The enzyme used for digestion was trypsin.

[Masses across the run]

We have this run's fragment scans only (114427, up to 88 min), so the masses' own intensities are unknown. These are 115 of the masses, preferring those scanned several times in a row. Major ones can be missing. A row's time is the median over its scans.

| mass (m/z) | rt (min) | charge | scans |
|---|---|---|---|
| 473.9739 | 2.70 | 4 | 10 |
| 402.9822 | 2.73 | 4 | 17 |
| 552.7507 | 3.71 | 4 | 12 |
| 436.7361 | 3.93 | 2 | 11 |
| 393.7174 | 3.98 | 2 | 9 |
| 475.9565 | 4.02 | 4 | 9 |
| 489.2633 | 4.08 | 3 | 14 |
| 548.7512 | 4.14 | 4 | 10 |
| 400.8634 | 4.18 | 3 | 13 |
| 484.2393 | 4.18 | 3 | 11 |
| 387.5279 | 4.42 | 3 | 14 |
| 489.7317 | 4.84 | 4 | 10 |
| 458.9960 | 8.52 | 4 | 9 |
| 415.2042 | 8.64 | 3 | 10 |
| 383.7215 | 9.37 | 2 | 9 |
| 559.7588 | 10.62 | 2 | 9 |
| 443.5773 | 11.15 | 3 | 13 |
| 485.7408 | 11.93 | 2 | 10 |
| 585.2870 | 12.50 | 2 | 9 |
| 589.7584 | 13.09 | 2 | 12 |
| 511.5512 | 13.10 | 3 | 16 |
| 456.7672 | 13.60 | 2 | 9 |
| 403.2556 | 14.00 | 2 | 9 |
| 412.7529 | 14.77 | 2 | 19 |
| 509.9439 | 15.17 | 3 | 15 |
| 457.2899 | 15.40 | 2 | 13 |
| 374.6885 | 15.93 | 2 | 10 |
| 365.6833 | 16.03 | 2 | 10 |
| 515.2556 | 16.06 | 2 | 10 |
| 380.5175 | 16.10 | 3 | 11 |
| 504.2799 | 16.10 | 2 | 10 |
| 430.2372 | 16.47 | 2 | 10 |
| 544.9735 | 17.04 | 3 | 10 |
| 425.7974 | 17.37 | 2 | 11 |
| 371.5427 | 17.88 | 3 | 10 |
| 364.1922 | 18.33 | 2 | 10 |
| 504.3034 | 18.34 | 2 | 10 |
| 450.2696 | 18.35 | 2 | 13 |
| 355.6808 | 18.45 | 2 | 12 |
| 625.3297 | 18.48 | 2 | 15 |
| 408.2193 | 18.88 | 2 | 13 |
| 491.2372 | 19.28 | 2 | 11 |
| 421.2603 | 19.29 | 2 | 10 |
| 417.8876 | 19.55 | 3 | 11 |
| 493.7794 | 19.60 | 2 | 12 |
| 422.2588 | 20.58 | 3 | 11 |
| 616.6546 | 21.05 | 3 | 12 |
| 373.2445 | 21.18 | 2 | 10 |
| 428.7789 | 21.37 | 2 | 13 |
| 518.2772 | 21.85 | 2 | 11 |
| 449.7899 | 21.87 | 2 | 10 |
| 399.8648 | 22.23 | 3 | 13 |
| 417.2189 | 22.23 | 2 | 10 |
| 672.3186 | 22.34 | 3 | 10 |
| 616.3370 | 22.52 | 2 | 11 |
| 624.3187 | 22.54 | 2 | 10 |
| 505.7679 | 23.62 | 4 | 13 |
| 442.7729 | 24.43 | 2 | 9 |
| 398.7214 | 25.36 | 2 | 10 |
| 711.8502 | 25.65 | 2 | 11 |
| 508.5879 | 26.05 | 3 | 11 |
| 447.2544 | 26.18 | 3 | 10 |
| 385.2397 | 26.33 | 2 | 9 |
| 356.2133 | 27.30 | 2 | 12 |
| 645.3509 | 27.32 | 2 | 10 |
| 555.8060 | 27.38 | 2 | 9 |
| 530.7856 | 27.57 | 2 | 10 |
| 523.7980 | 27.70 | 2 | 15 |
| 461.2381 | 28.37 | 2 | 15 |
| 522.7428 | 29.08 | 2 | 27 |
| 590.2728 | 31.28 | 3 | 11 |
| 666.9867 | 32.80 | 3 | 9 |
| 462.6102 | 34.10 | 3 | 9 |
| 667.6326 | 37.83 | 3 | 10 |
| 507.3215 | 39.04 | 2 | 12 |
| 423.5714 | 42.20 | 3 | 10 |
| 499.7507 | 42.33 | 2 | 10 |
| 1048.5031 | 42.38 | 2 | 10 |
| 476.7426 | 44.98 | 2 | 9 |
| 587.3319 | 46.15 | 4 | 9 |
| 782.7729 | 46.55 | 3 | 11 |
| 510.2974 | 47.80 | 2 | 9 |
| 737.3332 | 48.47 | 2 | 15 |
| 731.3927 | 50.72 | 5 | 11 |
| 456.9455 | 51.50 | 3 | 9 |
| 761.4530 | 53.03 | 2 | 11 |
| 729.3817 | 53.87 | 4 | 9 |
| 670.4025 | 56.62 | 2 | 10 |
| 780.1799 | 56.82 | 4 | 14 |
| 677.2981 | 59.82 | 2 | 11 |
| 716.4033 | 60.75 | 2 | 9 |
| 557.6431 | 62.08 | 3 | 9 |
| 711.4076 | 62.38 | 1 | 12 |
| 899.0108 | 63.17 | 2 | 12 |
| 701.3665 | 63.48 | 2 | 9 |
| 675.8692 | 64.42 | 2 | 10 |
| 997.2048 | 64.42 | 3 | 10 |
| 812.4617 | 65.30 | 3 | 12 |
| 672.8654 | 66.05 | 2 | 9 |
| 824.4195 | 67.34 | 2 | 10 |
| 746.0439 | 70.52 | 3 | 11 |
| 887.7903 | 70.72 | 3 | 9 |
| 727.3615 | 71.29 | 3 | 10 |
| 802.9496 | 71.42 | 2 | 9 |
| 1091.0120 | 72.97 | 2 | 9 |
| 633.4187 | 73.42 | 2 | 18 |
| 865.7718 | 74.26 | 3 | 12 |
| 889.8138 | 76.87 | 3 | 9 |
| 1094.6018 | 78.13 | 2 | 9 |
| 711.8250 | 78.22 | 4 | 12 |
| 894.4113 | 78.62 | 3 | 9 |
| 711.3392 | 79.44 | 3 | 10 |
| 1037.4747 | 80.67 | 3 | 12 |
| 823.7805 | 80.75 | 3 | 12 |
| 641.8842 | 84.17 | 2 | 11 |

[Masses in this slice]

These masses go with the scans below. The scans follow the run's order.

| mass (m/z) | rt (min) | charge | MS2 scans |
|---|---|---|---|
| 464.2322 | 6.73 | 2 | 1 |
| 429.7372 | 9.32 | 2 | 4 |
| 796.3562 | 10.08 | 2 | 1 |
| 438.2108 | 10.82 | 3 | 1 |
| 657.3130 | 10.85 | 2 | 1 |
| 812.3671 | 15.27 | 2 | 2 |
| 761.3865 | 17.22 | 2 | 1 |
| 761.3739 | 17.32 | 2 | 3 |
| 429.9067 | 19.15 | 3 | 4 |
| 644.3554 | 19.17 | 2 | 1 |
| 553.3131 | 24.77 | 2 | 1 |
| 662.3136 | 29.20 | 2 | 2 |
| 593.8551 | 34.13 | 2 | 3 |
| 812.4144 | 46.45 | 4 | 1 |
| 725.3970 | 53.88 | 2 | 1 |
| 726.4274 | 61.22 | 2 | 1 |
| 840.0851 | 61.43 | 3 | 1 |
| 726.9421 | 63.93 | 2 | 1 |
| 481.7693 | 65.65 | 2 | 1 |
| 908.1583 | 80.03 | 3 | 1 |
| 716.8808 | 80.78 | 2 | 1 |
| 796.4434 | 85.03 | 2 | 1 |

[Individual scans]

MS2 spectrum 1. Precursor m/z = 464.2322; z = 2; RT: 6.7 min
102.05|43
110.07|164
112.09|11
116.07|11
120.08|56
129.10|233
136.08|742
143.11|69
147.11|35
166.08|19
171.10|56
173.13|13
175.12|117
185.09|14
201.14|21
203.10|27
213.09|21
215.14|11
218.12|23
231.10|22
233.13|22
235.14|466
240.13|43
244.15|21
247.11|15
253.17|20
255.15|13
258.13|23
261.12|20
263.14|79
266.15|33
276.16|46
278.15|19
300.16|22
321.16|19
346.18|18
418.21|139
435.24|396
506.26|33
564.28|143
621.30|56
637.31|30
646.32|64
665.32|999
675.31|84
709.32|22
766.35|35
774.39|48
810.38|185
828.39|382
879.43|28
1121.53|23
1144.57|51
Identified fragments:
  175.12 y1 +R
  435.24 y3 +PY
  564.28 y4 +E
  665.32 y5 +T
  828.39 y6 +Y
  263.14 b2 +VY
  321.16 y2-NH3
  418.21 y3-NH3
  810.38 y6-H2O
  346.18 b3-H2O
  235.14 a2
  203.10 int. TE-CO
  213.09 int. TE-H2O
  231.10 int. TE
  233.13 int. PY-CO
  261.12 int. PY
  102.05 E immonium
  112.09 R-NH3 immonium
  136.08 Y immonium
Shortlist:
- VYTEPYR [0.99]

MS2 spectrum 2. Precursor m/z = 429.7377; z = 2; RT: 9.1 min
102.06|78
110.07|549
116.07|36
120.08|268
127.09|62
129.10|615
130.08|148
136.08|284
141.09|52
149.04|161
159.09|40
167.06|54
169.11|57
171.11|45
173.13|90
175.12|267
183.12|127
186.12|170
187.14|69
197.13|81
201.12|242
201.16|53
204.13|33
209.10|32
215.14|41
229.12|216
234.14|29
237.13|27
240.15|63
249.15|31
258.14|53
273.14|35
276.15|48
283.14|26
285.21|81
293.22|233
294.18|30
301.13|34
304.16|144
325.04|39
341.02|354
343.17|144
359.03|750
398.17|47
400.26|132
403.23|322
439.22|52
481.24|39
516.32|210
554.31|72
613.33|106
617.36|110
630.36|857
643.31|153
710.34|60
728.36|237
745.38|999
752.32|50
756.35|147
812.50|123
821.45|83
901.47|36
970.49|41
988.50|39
Identified fragments:
  175.12 y1 +R
  304.16 y2 +E
  403.23 y3 +V
  516.32 y4 +L
  630.36 y5 +N
  745.38 y6 +D
  229.12 b2 +LD
  343.17 b3 +N
  613.33 y5-NH3
  728.36 y6-NH3
  439.22 b4-NH3
  201.12 a2
  102.06 E immonium
Shortlist:
- LDNLVER [0.98]

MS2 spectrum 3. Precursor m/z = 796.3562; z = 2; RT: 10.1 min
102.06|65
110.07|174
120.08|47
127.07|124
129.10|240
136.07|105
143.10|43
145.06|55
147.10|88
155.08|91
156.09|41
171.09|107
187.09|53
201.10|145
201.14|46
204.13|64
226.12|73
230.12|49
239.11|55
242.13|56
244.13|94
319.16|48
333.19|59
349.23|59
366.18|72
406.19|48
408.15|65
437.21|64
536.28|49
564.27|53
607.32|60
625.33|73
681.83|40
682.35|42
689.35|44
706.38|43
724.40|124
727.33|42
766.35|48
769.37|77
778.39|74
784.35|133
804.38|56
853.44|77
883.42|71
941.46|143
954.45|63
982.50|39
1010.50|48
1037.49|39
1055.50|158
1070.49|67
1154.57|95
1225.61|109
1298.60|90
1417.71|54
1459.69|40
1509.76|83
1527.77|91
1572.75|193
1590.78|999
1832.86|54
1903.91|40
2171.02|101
Identified fragments:
  333.19 y3 +GTR
  689.35 y6 +QLD
  804.38 y7 +D
  941.46 y8 +H
  1070.49 y9 +E
  1298.60 y11 +DL
  102.06 E immonium
  110.07 H immonium
  136.07 Y immonium
Shortlist:
- YEDLEHDQLDGTR as its M+1 isotope [0.90]

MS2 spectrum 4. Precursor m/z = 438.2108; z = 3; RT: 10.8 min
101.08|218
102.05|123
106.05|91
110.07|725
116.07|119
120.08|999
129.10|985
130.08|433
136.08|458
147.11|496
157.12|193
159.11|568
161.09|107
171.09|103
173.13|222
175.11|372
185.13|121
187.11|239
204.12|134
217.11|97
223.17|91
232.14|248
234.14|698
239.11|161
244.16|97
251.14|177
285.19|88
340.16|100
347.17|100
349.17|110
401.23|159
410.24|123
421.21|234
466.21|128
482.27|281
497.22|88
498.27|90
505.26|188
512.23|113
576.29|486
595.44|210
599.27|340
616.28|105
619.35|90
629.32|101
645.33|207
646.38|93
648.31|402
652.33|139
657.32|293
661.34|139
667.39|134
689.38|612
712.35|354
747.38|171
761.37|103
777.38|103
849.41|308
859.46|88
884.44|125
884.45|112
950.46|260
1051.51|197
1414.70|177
Identified fragments:
  147.11 y1 +K
  349.17 y3 +DS
  512.23 y4 +Y
  599.27 y5 +S
  712.35 y6 +L
  849.41 y7 +H
  950.46 y8 +T
  1051.51 y9 +T
  340.16 int. TTH
  110.07 H immonium
  120.08 F immonium
  136.08 Y immonium
Shortlist:
- NFTTHLSYDSK [0.99]

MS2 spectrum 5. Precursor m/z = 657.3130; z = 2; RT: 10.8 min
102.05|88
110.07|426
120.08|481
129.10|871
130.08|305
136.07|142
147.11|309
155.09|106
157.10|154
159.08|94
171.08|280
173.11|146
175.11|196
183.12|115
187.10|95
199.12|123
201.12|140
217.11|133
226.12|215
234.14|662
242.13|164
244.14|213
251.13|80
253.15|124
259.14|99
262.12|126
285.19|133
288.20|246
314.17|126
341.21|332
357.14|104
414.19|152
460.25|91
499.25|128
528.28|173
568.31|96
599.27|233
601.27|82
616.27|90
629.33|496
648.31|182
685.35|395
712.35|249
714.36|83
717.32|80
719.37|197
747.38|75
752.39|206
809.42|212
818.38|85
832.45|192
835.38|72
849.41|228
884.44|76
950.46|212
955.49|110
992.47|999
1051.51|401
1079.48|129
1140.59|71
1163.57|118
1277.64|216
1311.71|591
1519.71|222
Identified fragments:
  599.27 y5
  712.35 y6 +L
  849.41 y7 +H
  950.46 y8 +T
  1051.51 y9 +T
  262.12 b2 +NF
  601.27 b5 +TTH
  714.36 b6 +L
  1079.48 b9 +SYD
  110.07 H immonium
  120.08 F immonium
  136.07 Y immonium
Shortlist:
- NFTTHLSYDSK as its M+1 isotope [0.99]

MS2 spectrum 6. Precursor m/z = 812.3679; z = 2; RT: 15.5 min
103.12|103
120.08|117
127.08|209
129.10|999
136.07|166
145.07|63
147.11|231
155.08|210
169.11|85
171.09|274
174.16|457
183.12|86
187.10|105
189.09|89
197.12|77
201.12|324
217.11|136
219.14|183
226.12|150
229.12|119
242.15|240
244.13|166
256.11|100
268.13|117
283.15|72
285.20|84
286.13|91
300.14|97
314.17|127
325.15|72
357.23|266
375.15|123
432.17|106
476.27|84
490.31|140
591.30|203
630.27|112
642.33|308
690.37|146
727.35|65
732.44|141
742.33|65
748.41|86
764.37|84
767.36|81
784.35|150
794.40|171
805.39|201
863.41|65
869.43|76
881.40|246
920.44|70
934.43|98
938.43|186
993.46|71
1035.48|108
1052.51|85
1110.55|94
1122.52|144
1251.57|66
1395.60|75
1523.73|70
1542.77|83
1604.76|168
Identified fragments: no assignments
Shortlist: unidentified

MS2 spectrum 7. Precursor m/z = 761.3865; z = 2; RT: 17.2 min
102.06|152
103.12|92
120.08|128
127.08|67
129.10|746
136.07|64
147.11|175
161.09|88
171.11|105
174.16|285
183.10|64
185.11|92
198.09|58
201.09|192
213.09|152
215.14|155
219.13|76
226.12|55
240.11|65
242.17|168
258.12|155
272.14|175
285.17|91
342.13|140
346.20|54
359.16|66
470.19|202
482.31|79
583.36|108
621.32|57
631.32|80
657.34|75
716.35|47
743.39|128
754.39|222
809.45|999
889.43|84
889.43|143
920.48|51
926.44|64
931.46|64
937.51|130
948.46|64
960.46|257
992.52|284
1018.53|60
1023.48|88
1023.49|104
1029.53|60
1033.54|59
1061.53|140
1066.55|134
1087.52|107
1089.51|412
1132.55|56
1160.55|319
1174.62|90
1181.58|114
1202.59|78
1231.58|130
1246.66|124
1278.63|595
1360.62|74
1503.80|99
Identified fragments:
  482.31 y4
  583.36 y5 +T
  809.45 y7 +PE
  937.51 y8 +Q
  1066.55 y9 +E
  1181.58 y10 +D
  1278.63 y11 +P
  920.48 y8-NH3
  1231.58 b11-H2O
  215.14 a2
  342.13 int. EPD
  470.19 int. PDEQ
Shortlist:
- IEPDEQPETPIPR as its M+1 isotope [0.99]

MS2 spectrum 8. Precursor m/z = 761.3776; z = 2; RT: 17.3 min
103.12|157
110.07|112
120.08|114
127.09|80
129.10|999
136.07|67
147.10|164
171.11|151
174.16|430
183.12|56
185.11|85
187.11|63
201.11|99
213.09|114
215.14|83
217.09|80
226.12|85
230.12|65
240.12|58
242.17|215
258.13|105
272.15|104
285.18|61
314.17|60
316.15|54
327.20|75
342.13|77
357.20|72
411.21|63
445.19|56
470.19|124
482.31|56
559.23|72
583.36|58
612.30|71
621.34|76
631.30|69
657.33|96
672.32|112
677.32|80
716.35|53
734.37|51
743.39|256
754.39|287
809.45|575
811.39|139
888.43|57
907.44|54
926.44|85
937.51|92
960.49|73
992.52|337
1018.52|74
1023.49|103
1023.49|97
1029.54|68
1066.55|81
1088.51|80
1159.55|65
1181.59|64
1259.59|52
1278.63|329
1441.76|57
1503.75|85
Identified fragments:
  482.31 y4
  583.36 y5 +T
  809.45 y7 +PE
  937.51 y8 +Q
  1066.55 y9 +E
  1181.59 y10 +D
  1278.63 y11 +P
  631.30 y11-NH3++
  215.14 a2
Shortlist:
- IEPDEQPETPIPR as its M+1 isotope [0.90]

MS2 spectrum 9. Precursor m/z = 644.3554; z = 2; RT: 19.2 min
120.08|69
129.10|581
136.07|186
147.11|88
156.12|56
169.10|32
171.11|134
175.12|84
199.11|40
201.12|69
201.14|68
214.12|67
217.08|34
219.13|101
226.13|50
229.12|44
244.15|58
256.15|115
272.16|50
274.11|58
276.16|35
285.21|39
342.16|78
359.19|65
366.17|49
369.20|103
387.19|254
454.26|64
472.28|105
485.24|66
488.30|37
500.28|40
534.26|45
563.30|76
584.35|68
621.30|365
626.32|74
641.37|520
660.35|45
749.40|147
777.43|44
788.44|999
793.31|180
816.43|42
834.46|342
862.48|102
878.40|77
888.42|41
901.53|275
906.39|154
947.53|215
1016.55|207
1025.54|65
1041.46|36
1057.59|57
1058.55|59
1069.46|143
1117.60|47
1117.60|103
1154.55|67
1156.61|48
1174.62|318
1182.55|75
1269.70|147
Identified fragments:
  641.37 y6
  788.44 y7 +F
  901.53 y8 +I
  1016.55 y9 +D
  1117.60 y10 +T
  1174.62 y11 +G
  171.11 b2 +IG
  272.16 b3 +T
  387.19 b4 +D
  500.28 b5 +I
  129.10 y1-H2O
  1156.61 y11-H2O
  359.19 a4
  472.28 a5
  120.08 F immonium
Shortlist:
- IGTDIFGSRPPK [0.99]

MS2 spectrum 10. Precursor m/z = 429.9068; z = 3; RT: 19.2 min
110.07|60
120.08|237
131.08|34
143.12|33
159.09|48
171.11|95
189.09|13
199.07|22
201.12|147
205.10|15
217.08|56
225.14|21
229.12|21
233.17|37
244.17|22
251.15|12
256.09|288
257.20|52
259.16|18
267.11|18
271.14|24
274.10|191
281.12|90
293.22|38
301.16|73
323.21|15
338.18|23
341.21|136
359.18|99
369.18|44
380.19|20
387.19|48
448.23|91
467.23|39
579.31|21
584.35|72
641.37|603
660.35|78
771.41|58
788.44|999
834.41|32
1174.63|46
The same neutral mass as scan 9, in a different charge state and at about the same time. Recurring here: that scan's b4, y6, y7 and y11.
Identified fragments:
  244.17 y2 +PK
  584.35 y5 +SRP
  641.37 y6 +G
  788.44 y7 +F
  1174.63 y11
  387.19 b4
  323.21 y3-H2O
  771.41 y7-NH3
  369.18 b4-H2O
  143.12 a2
  189.09 int. TD-CO
  199.07 int. TD-H2O
  201.12 int. DI-CO
  205.10 int. FG
  217.08 int. TD
  229.12 int. DI
  256.09 int. GTD-H2O
  274.10 int. GTD
  301.16 int. GSR
  448.23 int. FGSR
  120.08 F immonium
Shortlist:
- IGTDIFGSRPPK [0.99]

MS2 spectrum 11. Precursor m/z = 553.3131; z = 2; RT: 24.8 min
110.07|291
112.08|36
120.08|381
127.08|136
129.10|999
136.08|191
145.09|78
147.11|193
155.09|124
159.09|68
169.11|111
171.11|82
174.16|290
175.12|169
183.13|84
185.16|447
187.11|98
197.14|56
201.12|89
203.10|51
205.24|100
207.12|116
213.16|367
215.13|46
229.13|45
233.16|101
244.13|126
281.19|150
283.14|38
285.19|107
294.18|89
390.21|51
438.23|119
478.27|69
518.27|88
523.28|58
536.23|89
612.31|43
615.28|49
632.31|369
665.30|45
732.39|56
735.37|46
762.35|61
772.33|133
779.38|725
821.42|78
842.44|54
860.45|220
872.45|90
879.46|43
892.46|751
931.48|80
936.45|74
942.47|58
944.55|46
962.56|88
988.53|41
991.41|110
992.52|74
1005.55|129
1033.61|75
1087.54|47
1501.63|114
Identified fragments:
  390.21 y3 +QSR
  518.27 y4 +Q
  632.31 y5 +N
  779.38 y6 +F
  892.46 y7 +L
  1005.55 y8 +L
  615.28 y5-NH3
  762.35 y6-NH3
  120.08 F immonium
Shortlist:
- VLLFNQQSR as its M+1 isotope [0.99]

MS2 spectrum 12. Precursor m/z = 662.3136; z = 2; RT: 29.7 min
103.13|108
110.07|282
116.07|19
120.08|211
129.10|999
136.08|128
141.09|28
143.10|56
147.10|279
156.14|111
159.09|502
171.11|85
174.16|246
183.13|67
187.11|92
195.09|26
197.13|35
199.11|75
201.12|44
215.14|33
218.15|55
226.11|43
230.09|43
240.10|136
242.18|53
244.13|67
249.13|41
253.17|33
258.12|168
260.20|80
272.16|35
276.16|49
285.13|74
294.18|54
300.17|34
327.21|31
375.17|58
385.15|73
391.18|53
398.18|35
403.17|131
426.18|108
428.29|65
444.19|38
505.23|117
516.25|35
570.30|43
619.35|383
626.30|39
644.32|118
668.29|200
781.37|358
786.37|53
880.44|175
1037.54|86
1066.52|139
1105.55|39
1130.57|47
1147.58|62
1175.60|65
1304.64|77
Identified fragments:
  276.16 y2 +EK
  391.18 y3 +D
  505.23 y4 +N
  668.29 y5 +Y
  781.37 y6 +L
  880.44 y7 +V
  1066.52 y8 +W
  444.19 b3 +EQW
  240.10 b2-H2O
  426.18 b3-H2O
  136.08 Y immonium
  159.09 W immonium
Shortlist:
- EQWVLYNDEK [0.99]

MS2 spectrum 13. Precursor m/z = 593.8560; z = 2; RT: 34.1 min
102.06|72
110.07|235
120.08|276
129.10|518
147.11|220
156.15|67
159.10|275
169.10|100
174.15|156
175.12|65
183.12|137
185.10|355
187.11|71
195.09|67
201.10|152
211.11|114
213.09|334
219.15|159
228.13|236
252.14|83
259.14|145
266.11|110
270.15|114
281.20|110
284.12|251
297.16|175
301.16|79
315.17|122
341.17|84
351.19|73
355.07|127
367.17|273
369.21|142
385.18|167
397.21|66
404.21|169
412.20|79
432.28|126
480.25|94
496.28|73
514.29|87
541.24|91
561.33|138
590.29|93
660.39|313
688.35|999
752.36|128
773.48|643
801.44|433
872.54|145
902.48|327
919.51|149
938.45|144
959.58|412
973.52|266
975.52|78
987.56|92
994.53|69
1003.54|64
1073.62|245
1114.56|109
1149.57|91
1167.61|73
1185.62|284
Identified fragments:
  147.11 y1 +K
  432.28 y4 +TAI
  561.33 y5 +E
  660.39 y6 +V
  773.48 y7 +L
  872.54 y8 +V
  959.58 y9 +S
  1073.62 y10 +N
  228.13 b2 +IN
  315.17 b3 +S
  211.11 b2-NH3
  297.16 b3-H2O
  397.21 b4-NH3
Shortlist:
- INSVLVETAIK [0.99]

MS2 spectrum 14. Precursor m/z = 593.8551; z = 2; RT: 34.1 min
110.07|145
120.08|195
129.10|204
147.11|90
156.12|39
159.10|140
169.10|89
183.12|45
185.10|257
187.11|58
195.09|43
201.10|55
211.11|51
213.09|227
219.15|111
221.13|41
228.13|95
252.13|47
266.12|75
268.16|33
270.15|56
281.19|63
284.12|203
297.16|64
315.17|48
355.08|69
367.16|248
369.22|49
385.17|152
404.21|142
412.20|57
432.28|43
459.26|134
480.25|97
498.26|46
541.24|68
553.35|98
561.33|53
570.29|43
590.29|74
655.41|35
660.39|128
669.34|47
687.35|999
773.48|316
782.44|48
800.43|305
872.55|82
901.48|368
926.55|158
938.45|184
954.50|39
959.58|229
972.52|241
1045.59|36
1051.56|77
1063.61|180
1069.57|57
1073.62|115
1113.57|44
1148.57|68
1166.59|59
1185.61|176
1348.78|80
The same precursor as scan 13 and at about the same time. Shared peaks include scan 13's y1, y4, y5, y6, y7, y8, y9 and y10.
Identified fragments:
  147.11 y1 +K
  432.28 y4 +TAI
  561.33 y5 +E
  660.39 y6 +V
  773.48 y7 +L
  872.55 y8 +V
  959.58 y9 +S
  1073.62 y10 +N
  228.13 b2 +IN
  315.17 b3 +S
  297.16 b3-H2O
Shortlist:
- INSVLVETAIK [0.99]
Probable second peptide in the scan: DPATLPWGAEK, 2+, precursor 592.80. Ions: b3 284.12, b4 385.17, y4 404.21, b5 498.26, y5 590.29, y6 687.35, y7 800.43, y8 901.48, y9 972.52, y10 1069.57

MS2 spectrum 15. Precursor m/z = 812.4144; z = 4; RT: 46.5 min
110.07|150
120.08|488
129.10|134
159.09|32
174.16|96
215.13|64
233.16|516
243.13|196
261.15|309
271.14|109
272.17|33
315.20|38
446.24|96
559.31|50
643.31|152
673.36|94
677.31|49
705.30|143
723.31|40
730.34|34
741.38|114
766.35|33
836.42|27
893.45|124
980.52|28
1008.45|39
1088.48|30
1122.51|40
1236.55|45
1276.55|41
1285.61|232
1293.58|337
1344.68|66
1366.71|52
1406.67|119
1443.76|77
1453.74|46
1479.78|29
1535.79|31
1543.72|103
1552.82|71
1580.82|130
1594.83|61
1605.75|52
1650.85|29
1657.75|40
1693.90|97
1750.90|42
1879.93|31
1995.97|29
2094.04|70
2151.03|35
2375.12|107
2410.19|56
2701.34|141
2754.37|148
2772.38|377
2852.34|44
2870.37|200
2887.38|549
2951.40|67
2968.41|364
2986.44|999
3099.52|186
Identified fragments:
  272.17 y2 +PR
  446.24 y4 +SS
  559.31 y5 +L
  673.36 y6 +N
  836.42 y7 +Y
  893.45 y8 +G
  1122.51 y10 +ND
  1236.55 y11 +N
  1293.58 y12 +G
  1406.67 y13 +L
  1543.72 y14 +H
  1657.75 y15 +N
  2375.12 y22
  2701.34 y25 +GIR
  2772.38 y26 +A
  2887.38 y27 +D
  2986.44 y28 +V
  3099.52 y29 +L
  1344.68 b25++
  1276.55 y12-NH3
  2754.37 y26-H2O
  2968.41 y28-H2O
  2870.37 b27-H2O
  233.16 a2
  110.07 H immonium
  120.08 F immonium
Shortlist:
- FLVDAGIRPVSIASYNHLGNNDGYNLSSPR [0.99]

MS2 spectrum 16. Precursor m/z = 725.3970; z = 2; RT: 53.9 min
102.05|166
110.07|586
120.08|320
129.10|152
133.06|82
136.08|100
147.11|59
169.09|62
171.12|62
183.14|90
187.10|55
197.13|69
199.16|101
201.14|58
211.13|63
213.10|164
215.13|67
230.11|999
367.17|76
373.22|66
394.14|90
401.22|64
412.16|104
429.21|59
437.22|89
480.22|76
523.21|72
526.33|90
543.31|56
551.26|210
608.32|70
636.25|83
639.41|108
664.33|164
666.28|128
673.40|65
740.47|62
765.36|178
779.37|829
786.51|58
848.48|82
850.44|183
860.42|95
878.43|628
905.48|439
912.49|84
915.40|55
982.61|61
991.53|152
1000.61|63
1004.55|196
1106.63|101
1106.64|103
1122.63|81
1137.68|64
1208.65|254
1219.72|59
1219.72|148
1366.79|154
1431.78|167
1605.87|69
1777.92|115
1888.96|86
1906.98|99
Identified fragments:
  373.22 y3 +PTR
  848.48 y8
  905.48 y9 +G
  1004.55 y10 +V
  1208.65 y12 +GF
  120.08 F immonium
Shortlist:
- QLGFVGSFAGLPTR [0.90]

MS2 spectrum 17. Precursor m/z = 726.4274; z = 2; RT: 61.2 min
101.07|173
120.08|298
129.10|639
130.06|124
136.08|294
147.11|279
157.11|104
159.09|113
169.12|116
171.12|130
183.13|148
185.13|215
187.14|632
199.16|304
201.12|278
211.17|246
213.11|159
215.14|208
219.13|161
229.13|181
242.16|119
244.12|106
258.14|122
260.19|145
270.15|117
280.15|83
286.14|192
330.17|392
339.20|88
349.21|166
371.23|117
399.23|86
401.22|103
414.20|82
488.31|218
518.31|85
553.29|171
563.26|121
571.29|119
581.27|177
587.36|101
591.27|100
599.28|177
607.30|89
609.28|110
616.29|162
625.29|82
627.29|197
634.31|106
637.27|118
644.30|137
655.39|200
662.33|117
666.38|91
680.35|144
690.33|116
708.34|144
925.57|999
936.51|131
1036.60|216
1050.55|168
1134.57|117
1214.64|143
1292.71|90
Identified fragments:
  260.19 y2 +LK
  488.31 y4 +N(+0.98)L
  925.57 y8
  286.14 b3 +IGD
  399.23 b4 +L
  1036.60 y9-NH3
  101.07 Q immonium
Shortlist:
- IGDLQPQIVN(+0.98)LLK [0.70]
- none of these [0.30]

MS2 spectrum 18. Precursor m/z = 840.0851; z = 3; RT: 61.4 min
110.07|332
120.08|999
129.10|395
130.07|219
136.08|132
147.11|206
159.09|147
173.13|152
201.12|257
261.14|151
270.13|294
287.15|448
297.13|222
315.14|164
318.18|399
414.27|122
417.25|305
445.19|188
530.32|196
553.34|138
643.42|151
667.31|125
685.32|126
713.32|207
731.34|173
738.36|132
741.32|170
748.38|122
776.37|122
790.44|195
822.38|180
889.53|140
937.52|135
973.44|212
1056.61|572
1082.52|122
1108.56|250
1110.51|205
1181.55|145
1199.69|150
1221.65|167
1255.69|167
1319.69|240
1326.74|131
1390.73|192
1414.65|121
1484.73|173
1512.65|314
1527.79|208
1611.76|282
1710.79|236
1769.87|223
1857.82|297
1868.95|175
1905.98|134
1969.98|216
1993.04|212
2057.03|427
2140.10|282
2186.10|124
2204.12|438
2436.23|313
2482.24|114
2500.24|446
Identified fragments:
  147.11 y1 +K
  318.18 y3 +GN
  417.25 y4 +V
  530.32 y5 +L
  643.42 y6 +L
  790.44 y7 +M(+15.99)
  889.53 y8 +V
  1319.69 y12
  1390.73 y13 +A
  1527.79 y14 +H
  1769.87 y16 +NQ
  1868.95 y17 +V
  1969.98 y18 +T
  2057.03 y19 +S
  2204.12 y20 +F
  315.14 b2 +QW
  1255.69 y12-CH4SO
  1326.74 y13-CH4SO
  1993.04 y19-CH4SO
  2140.10 y20-CH4SO
  2186.10 y20-H2O
  297.13 b2-H2O
  445.19 b3-NH3
  731.34 b6-H2O
  973.44 b8-H2O
  1110.51 b9-H2O
  1181.55 b10-H2O
  1512.65 b13-H2O
  1710.79 b15-H2O
  1857.82 b16-H2O
  287.15 a2
  110.07 H immonium
  120.08 F immonium
  159.09 W immonium
Shortlist:
- QWFSTVNQHASEDVVM(+15.99)LLVGNK [0.99]

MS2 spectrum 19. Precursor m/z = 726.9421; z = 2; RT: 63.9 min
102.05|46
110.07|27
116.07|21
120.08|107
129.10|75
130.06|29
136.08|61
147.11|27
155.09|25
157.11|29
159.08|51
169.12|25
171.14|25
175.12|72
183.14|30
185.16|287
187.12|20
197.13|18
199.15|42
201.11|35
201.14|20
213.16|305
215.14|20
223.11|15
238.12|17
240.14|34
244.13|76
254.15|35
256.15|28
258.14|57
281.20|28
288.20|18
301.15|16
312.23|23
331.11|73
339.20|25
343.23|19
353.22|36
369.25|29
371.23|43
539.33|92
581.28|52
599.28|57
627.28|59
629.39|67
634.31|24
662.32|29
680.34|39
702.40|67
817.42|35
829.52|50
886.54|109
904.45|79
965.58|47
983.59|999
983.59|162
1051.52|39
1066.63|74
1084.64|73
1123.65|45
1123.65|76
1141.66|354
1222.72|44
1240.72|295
Identified fragments:
  175.12 y1 +R
  288.20 y2 +I
  629.39 y5 +LDL
  829.52 y7 +TV
  886.54 y8 +G
  983.59 y9 +P
  1084.64 y10 +T
  1141.66 y11 +G
  1240.72 y12 +V
  213.16 b2 +IV
  312.23 b3 +V
  369.25 b4 +G
  965.58 y9-H2O
  1066.63 y10-H2O
  1123.65 y11-H2O
  1222.72 y12-H2O
  185.16 a2
  199.15 int. VV
  258.14 int. VGT
Shortlist:
- IVVGTPGTVLDLIR [0.99]

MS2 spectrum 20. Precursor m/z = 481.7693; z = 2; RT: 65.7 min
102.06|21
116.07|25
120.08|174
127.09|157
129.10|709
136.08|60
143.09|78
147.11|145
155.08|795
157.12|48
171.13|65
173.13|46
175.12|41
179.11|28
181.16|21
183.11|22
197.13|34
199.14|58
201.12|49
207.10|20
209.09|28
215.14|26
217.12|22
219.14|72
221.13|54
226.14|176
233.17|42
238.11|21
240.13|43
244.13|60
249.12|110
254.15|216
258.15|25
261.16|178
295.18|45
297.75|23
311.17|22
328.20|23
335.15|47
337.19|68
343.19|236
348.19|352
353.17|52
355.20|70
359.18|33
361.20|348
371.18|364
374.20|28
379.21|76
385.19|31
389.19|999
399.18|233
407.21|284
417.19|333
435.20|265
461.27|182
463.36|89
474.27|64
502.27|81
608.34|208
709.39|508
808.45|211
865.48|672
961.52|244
Identified fragments:
  147.11 y1 +K
  261.16 y2 +N
  348.19 y3 +S
  461.27 y4 +L
  608.34 y5 +F
  709.39 y6 +T
  808.45 y7 +V
  865.48 y8 +G
  155.08 b2 +PG
  254.15 b3 +V
  355.20 b4 +T
  502.27 b5 +F
  129.10 y1-H2O
  244.13 y2-NH3
  337.19 b4-H2O
  127.09 a2
  474.27 a5
  173.13 int. VT-CO
  183.11 int. VT-H2O
  201.12 int. VT
  221.13 int. TF-CO
  240.13 int. GVT-H2O
  249.12 int. TF
  258.15 int. GVT
  120.08 F immonium
Shortlist:
- PGVTFLSNK [0.99]

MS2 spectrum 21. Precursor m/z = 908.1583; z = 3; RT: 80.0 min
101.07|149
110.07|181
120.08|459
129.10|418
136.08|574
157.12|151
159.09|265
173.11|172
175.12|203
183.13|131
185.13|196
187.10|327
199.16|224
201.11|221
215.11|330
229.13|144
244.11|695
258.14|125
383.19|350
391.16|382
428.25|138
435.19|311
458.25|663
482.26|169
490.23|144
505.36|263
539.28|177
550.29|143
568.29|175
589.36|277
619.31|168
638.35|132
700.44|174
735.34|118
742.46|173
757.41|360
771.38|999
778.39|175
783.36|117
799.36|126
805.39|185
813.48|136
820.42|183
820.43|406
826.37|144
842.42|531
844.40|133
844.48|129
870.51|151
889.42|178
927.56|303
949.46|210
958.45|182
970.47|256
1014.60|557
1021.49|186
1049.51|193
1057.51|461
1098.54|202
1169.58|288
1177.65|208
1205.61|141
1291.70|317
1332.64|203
Identified fragments:
  175.12 y1 +R
  700.44 y6
  927.56 y9 +GGL
  1014.60 y10 +S
  1177.65 y11 +Y
  1291.70 y12 +N
  185.13 b2 +AL
  428.25 b5 +ATA
  1205.61 b13
  136.08 Y immonium
Shortlist:
- ALATAITSTSSNSLLNYSGGLAIDLIR [0.90]

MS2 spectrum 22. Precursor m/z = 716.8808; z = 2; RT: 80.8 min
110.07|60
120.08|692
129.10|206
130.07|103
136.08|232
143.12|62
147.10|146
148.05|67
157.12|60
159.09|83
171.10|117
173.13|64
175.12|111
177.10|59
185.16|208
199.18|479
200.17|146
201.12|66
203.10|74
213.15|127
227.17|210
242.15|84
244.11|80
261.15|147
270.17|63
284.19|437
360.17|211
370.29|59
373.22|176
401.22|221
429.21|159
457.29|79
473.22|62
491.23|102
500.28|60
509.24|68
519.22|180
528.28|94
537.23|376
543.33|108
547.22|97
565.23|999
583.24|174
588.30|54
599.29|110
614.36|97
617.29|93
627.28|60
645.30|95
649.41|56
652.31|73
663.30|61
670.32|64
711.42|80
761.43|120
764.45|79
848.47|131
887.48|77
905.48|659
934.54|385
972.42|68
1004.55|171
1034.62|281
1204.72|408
Against scan 16, the neutral mass is about 17.03 Da lighter. Recurring here: that scan's y3, y8, y9 and y10.
Identified fragments:
  175.12 y1 +R
  373.22 y3 +PT
  543.33 y5 +GL
  614.36 y6 +A
  761.43 y7 +F
  848.47 y8 +S
  905.48 y9 +G
  1004.55 y10 +V
  429.21 b4
  528.28 b5 +V
  887.48 y9-H2O
  401.22 a4
  242.15 int. AGL
  120.08 F immonium
Shortlist:
- (-17.03)-QLGFVGSFAGLPTR [0.99]

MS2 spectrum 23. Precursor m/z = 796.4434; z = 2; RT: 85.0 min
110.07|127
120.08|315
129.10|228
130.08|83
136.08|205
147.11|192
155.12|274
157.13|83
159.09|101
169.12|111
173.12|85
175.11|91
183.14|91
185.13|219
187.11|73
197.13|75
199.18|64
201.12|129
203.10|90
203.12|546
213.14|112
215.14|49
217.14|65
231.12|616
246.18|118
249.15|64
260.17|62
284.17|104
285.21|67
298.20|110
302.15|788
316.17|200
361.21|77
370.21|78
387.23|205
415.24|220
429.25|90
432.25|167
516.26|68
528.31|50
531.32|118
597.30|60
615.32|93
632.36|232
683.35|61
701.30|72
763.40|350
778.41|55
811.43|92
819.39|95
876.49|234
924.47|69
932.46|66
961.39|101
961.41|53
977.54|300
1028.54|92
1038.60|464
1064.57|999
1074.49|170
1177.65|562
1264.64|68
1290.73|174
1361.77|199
Identified fragments:
  147.11 y1 +K
  246.18 y2 +V
  361.21 y3 +D
  432.25 y4 +A
  531.32 y5 +V
  632.36 y6 +T
  763.40 y7 +M
  876.49 y8 +I
  977.54 y9 +T
  1064.57 y10 +S
  1177.65 y11 +L
  1290.73 y12 +L
  1361.77 y13 +A
  231.12 b2 +VM
  302.15 b3 +A
  415.24 b4 +L
  316.17 int. MAL
  429.25 int. MALL
Shortlist:
- VMALLSTIMTVADVK [0.99]

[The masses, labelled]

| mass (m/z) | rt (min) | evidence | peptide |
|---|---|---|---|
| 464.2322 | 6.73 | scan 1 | VYTEPYR |
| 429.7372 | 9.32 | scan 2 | LDNLVER |
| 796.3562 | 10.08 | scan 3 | YEDLEHDQLDGTR as its M+1 isotope |
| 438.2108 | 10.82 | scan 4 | NFTTHLSYDSK |
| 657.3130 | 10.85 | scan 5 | NFTTHLSYDSK as its M+1 isotope |
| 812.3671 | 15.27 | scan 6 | unassigned |
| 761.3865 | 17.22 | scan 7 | IEPDEQPETPIPR as its M+1 isotope |
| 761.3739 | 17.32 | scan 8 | IEPDEQPETPIPR as its M+1 isotope |
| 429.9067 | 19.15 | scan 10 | IGTDIFGSRPPK |
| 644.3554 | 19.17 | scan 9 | IGTDIFGSRPPK |
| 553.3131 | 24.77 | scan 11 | VLLFNQQSR as its M+1 isotope |
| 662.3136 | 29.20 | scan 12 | EQWVLYNDEK |
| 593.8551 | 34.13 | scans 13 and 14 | INSVLVETAIK |
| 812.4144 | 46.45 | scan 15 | FLVDAGIRPVSIASYNHLGNNDGYNLSSPR |
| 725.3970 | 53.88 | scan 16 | QLGFVGSFAGLPTR |
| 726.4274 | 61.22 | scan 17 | IGDLQPQIVN(+0.98)LLK (uncertain) |
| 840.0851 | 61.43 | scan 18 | QWFSTVNQHASEDVVM(+15.99)LLVGNK |
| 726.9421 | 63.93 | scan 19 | IVVGTPGTVLDLIR |
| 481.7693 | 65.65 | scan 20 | PGVTFLSNK |
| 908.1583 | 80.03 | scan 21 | ALATAITSTSSNSLLNYSGGLAIDLIR |
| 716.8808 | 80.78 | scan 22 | (-17.03)-QLGFVGSFAGLPTR |
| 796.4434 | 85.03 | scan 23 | VMALLSTIMTVADVK |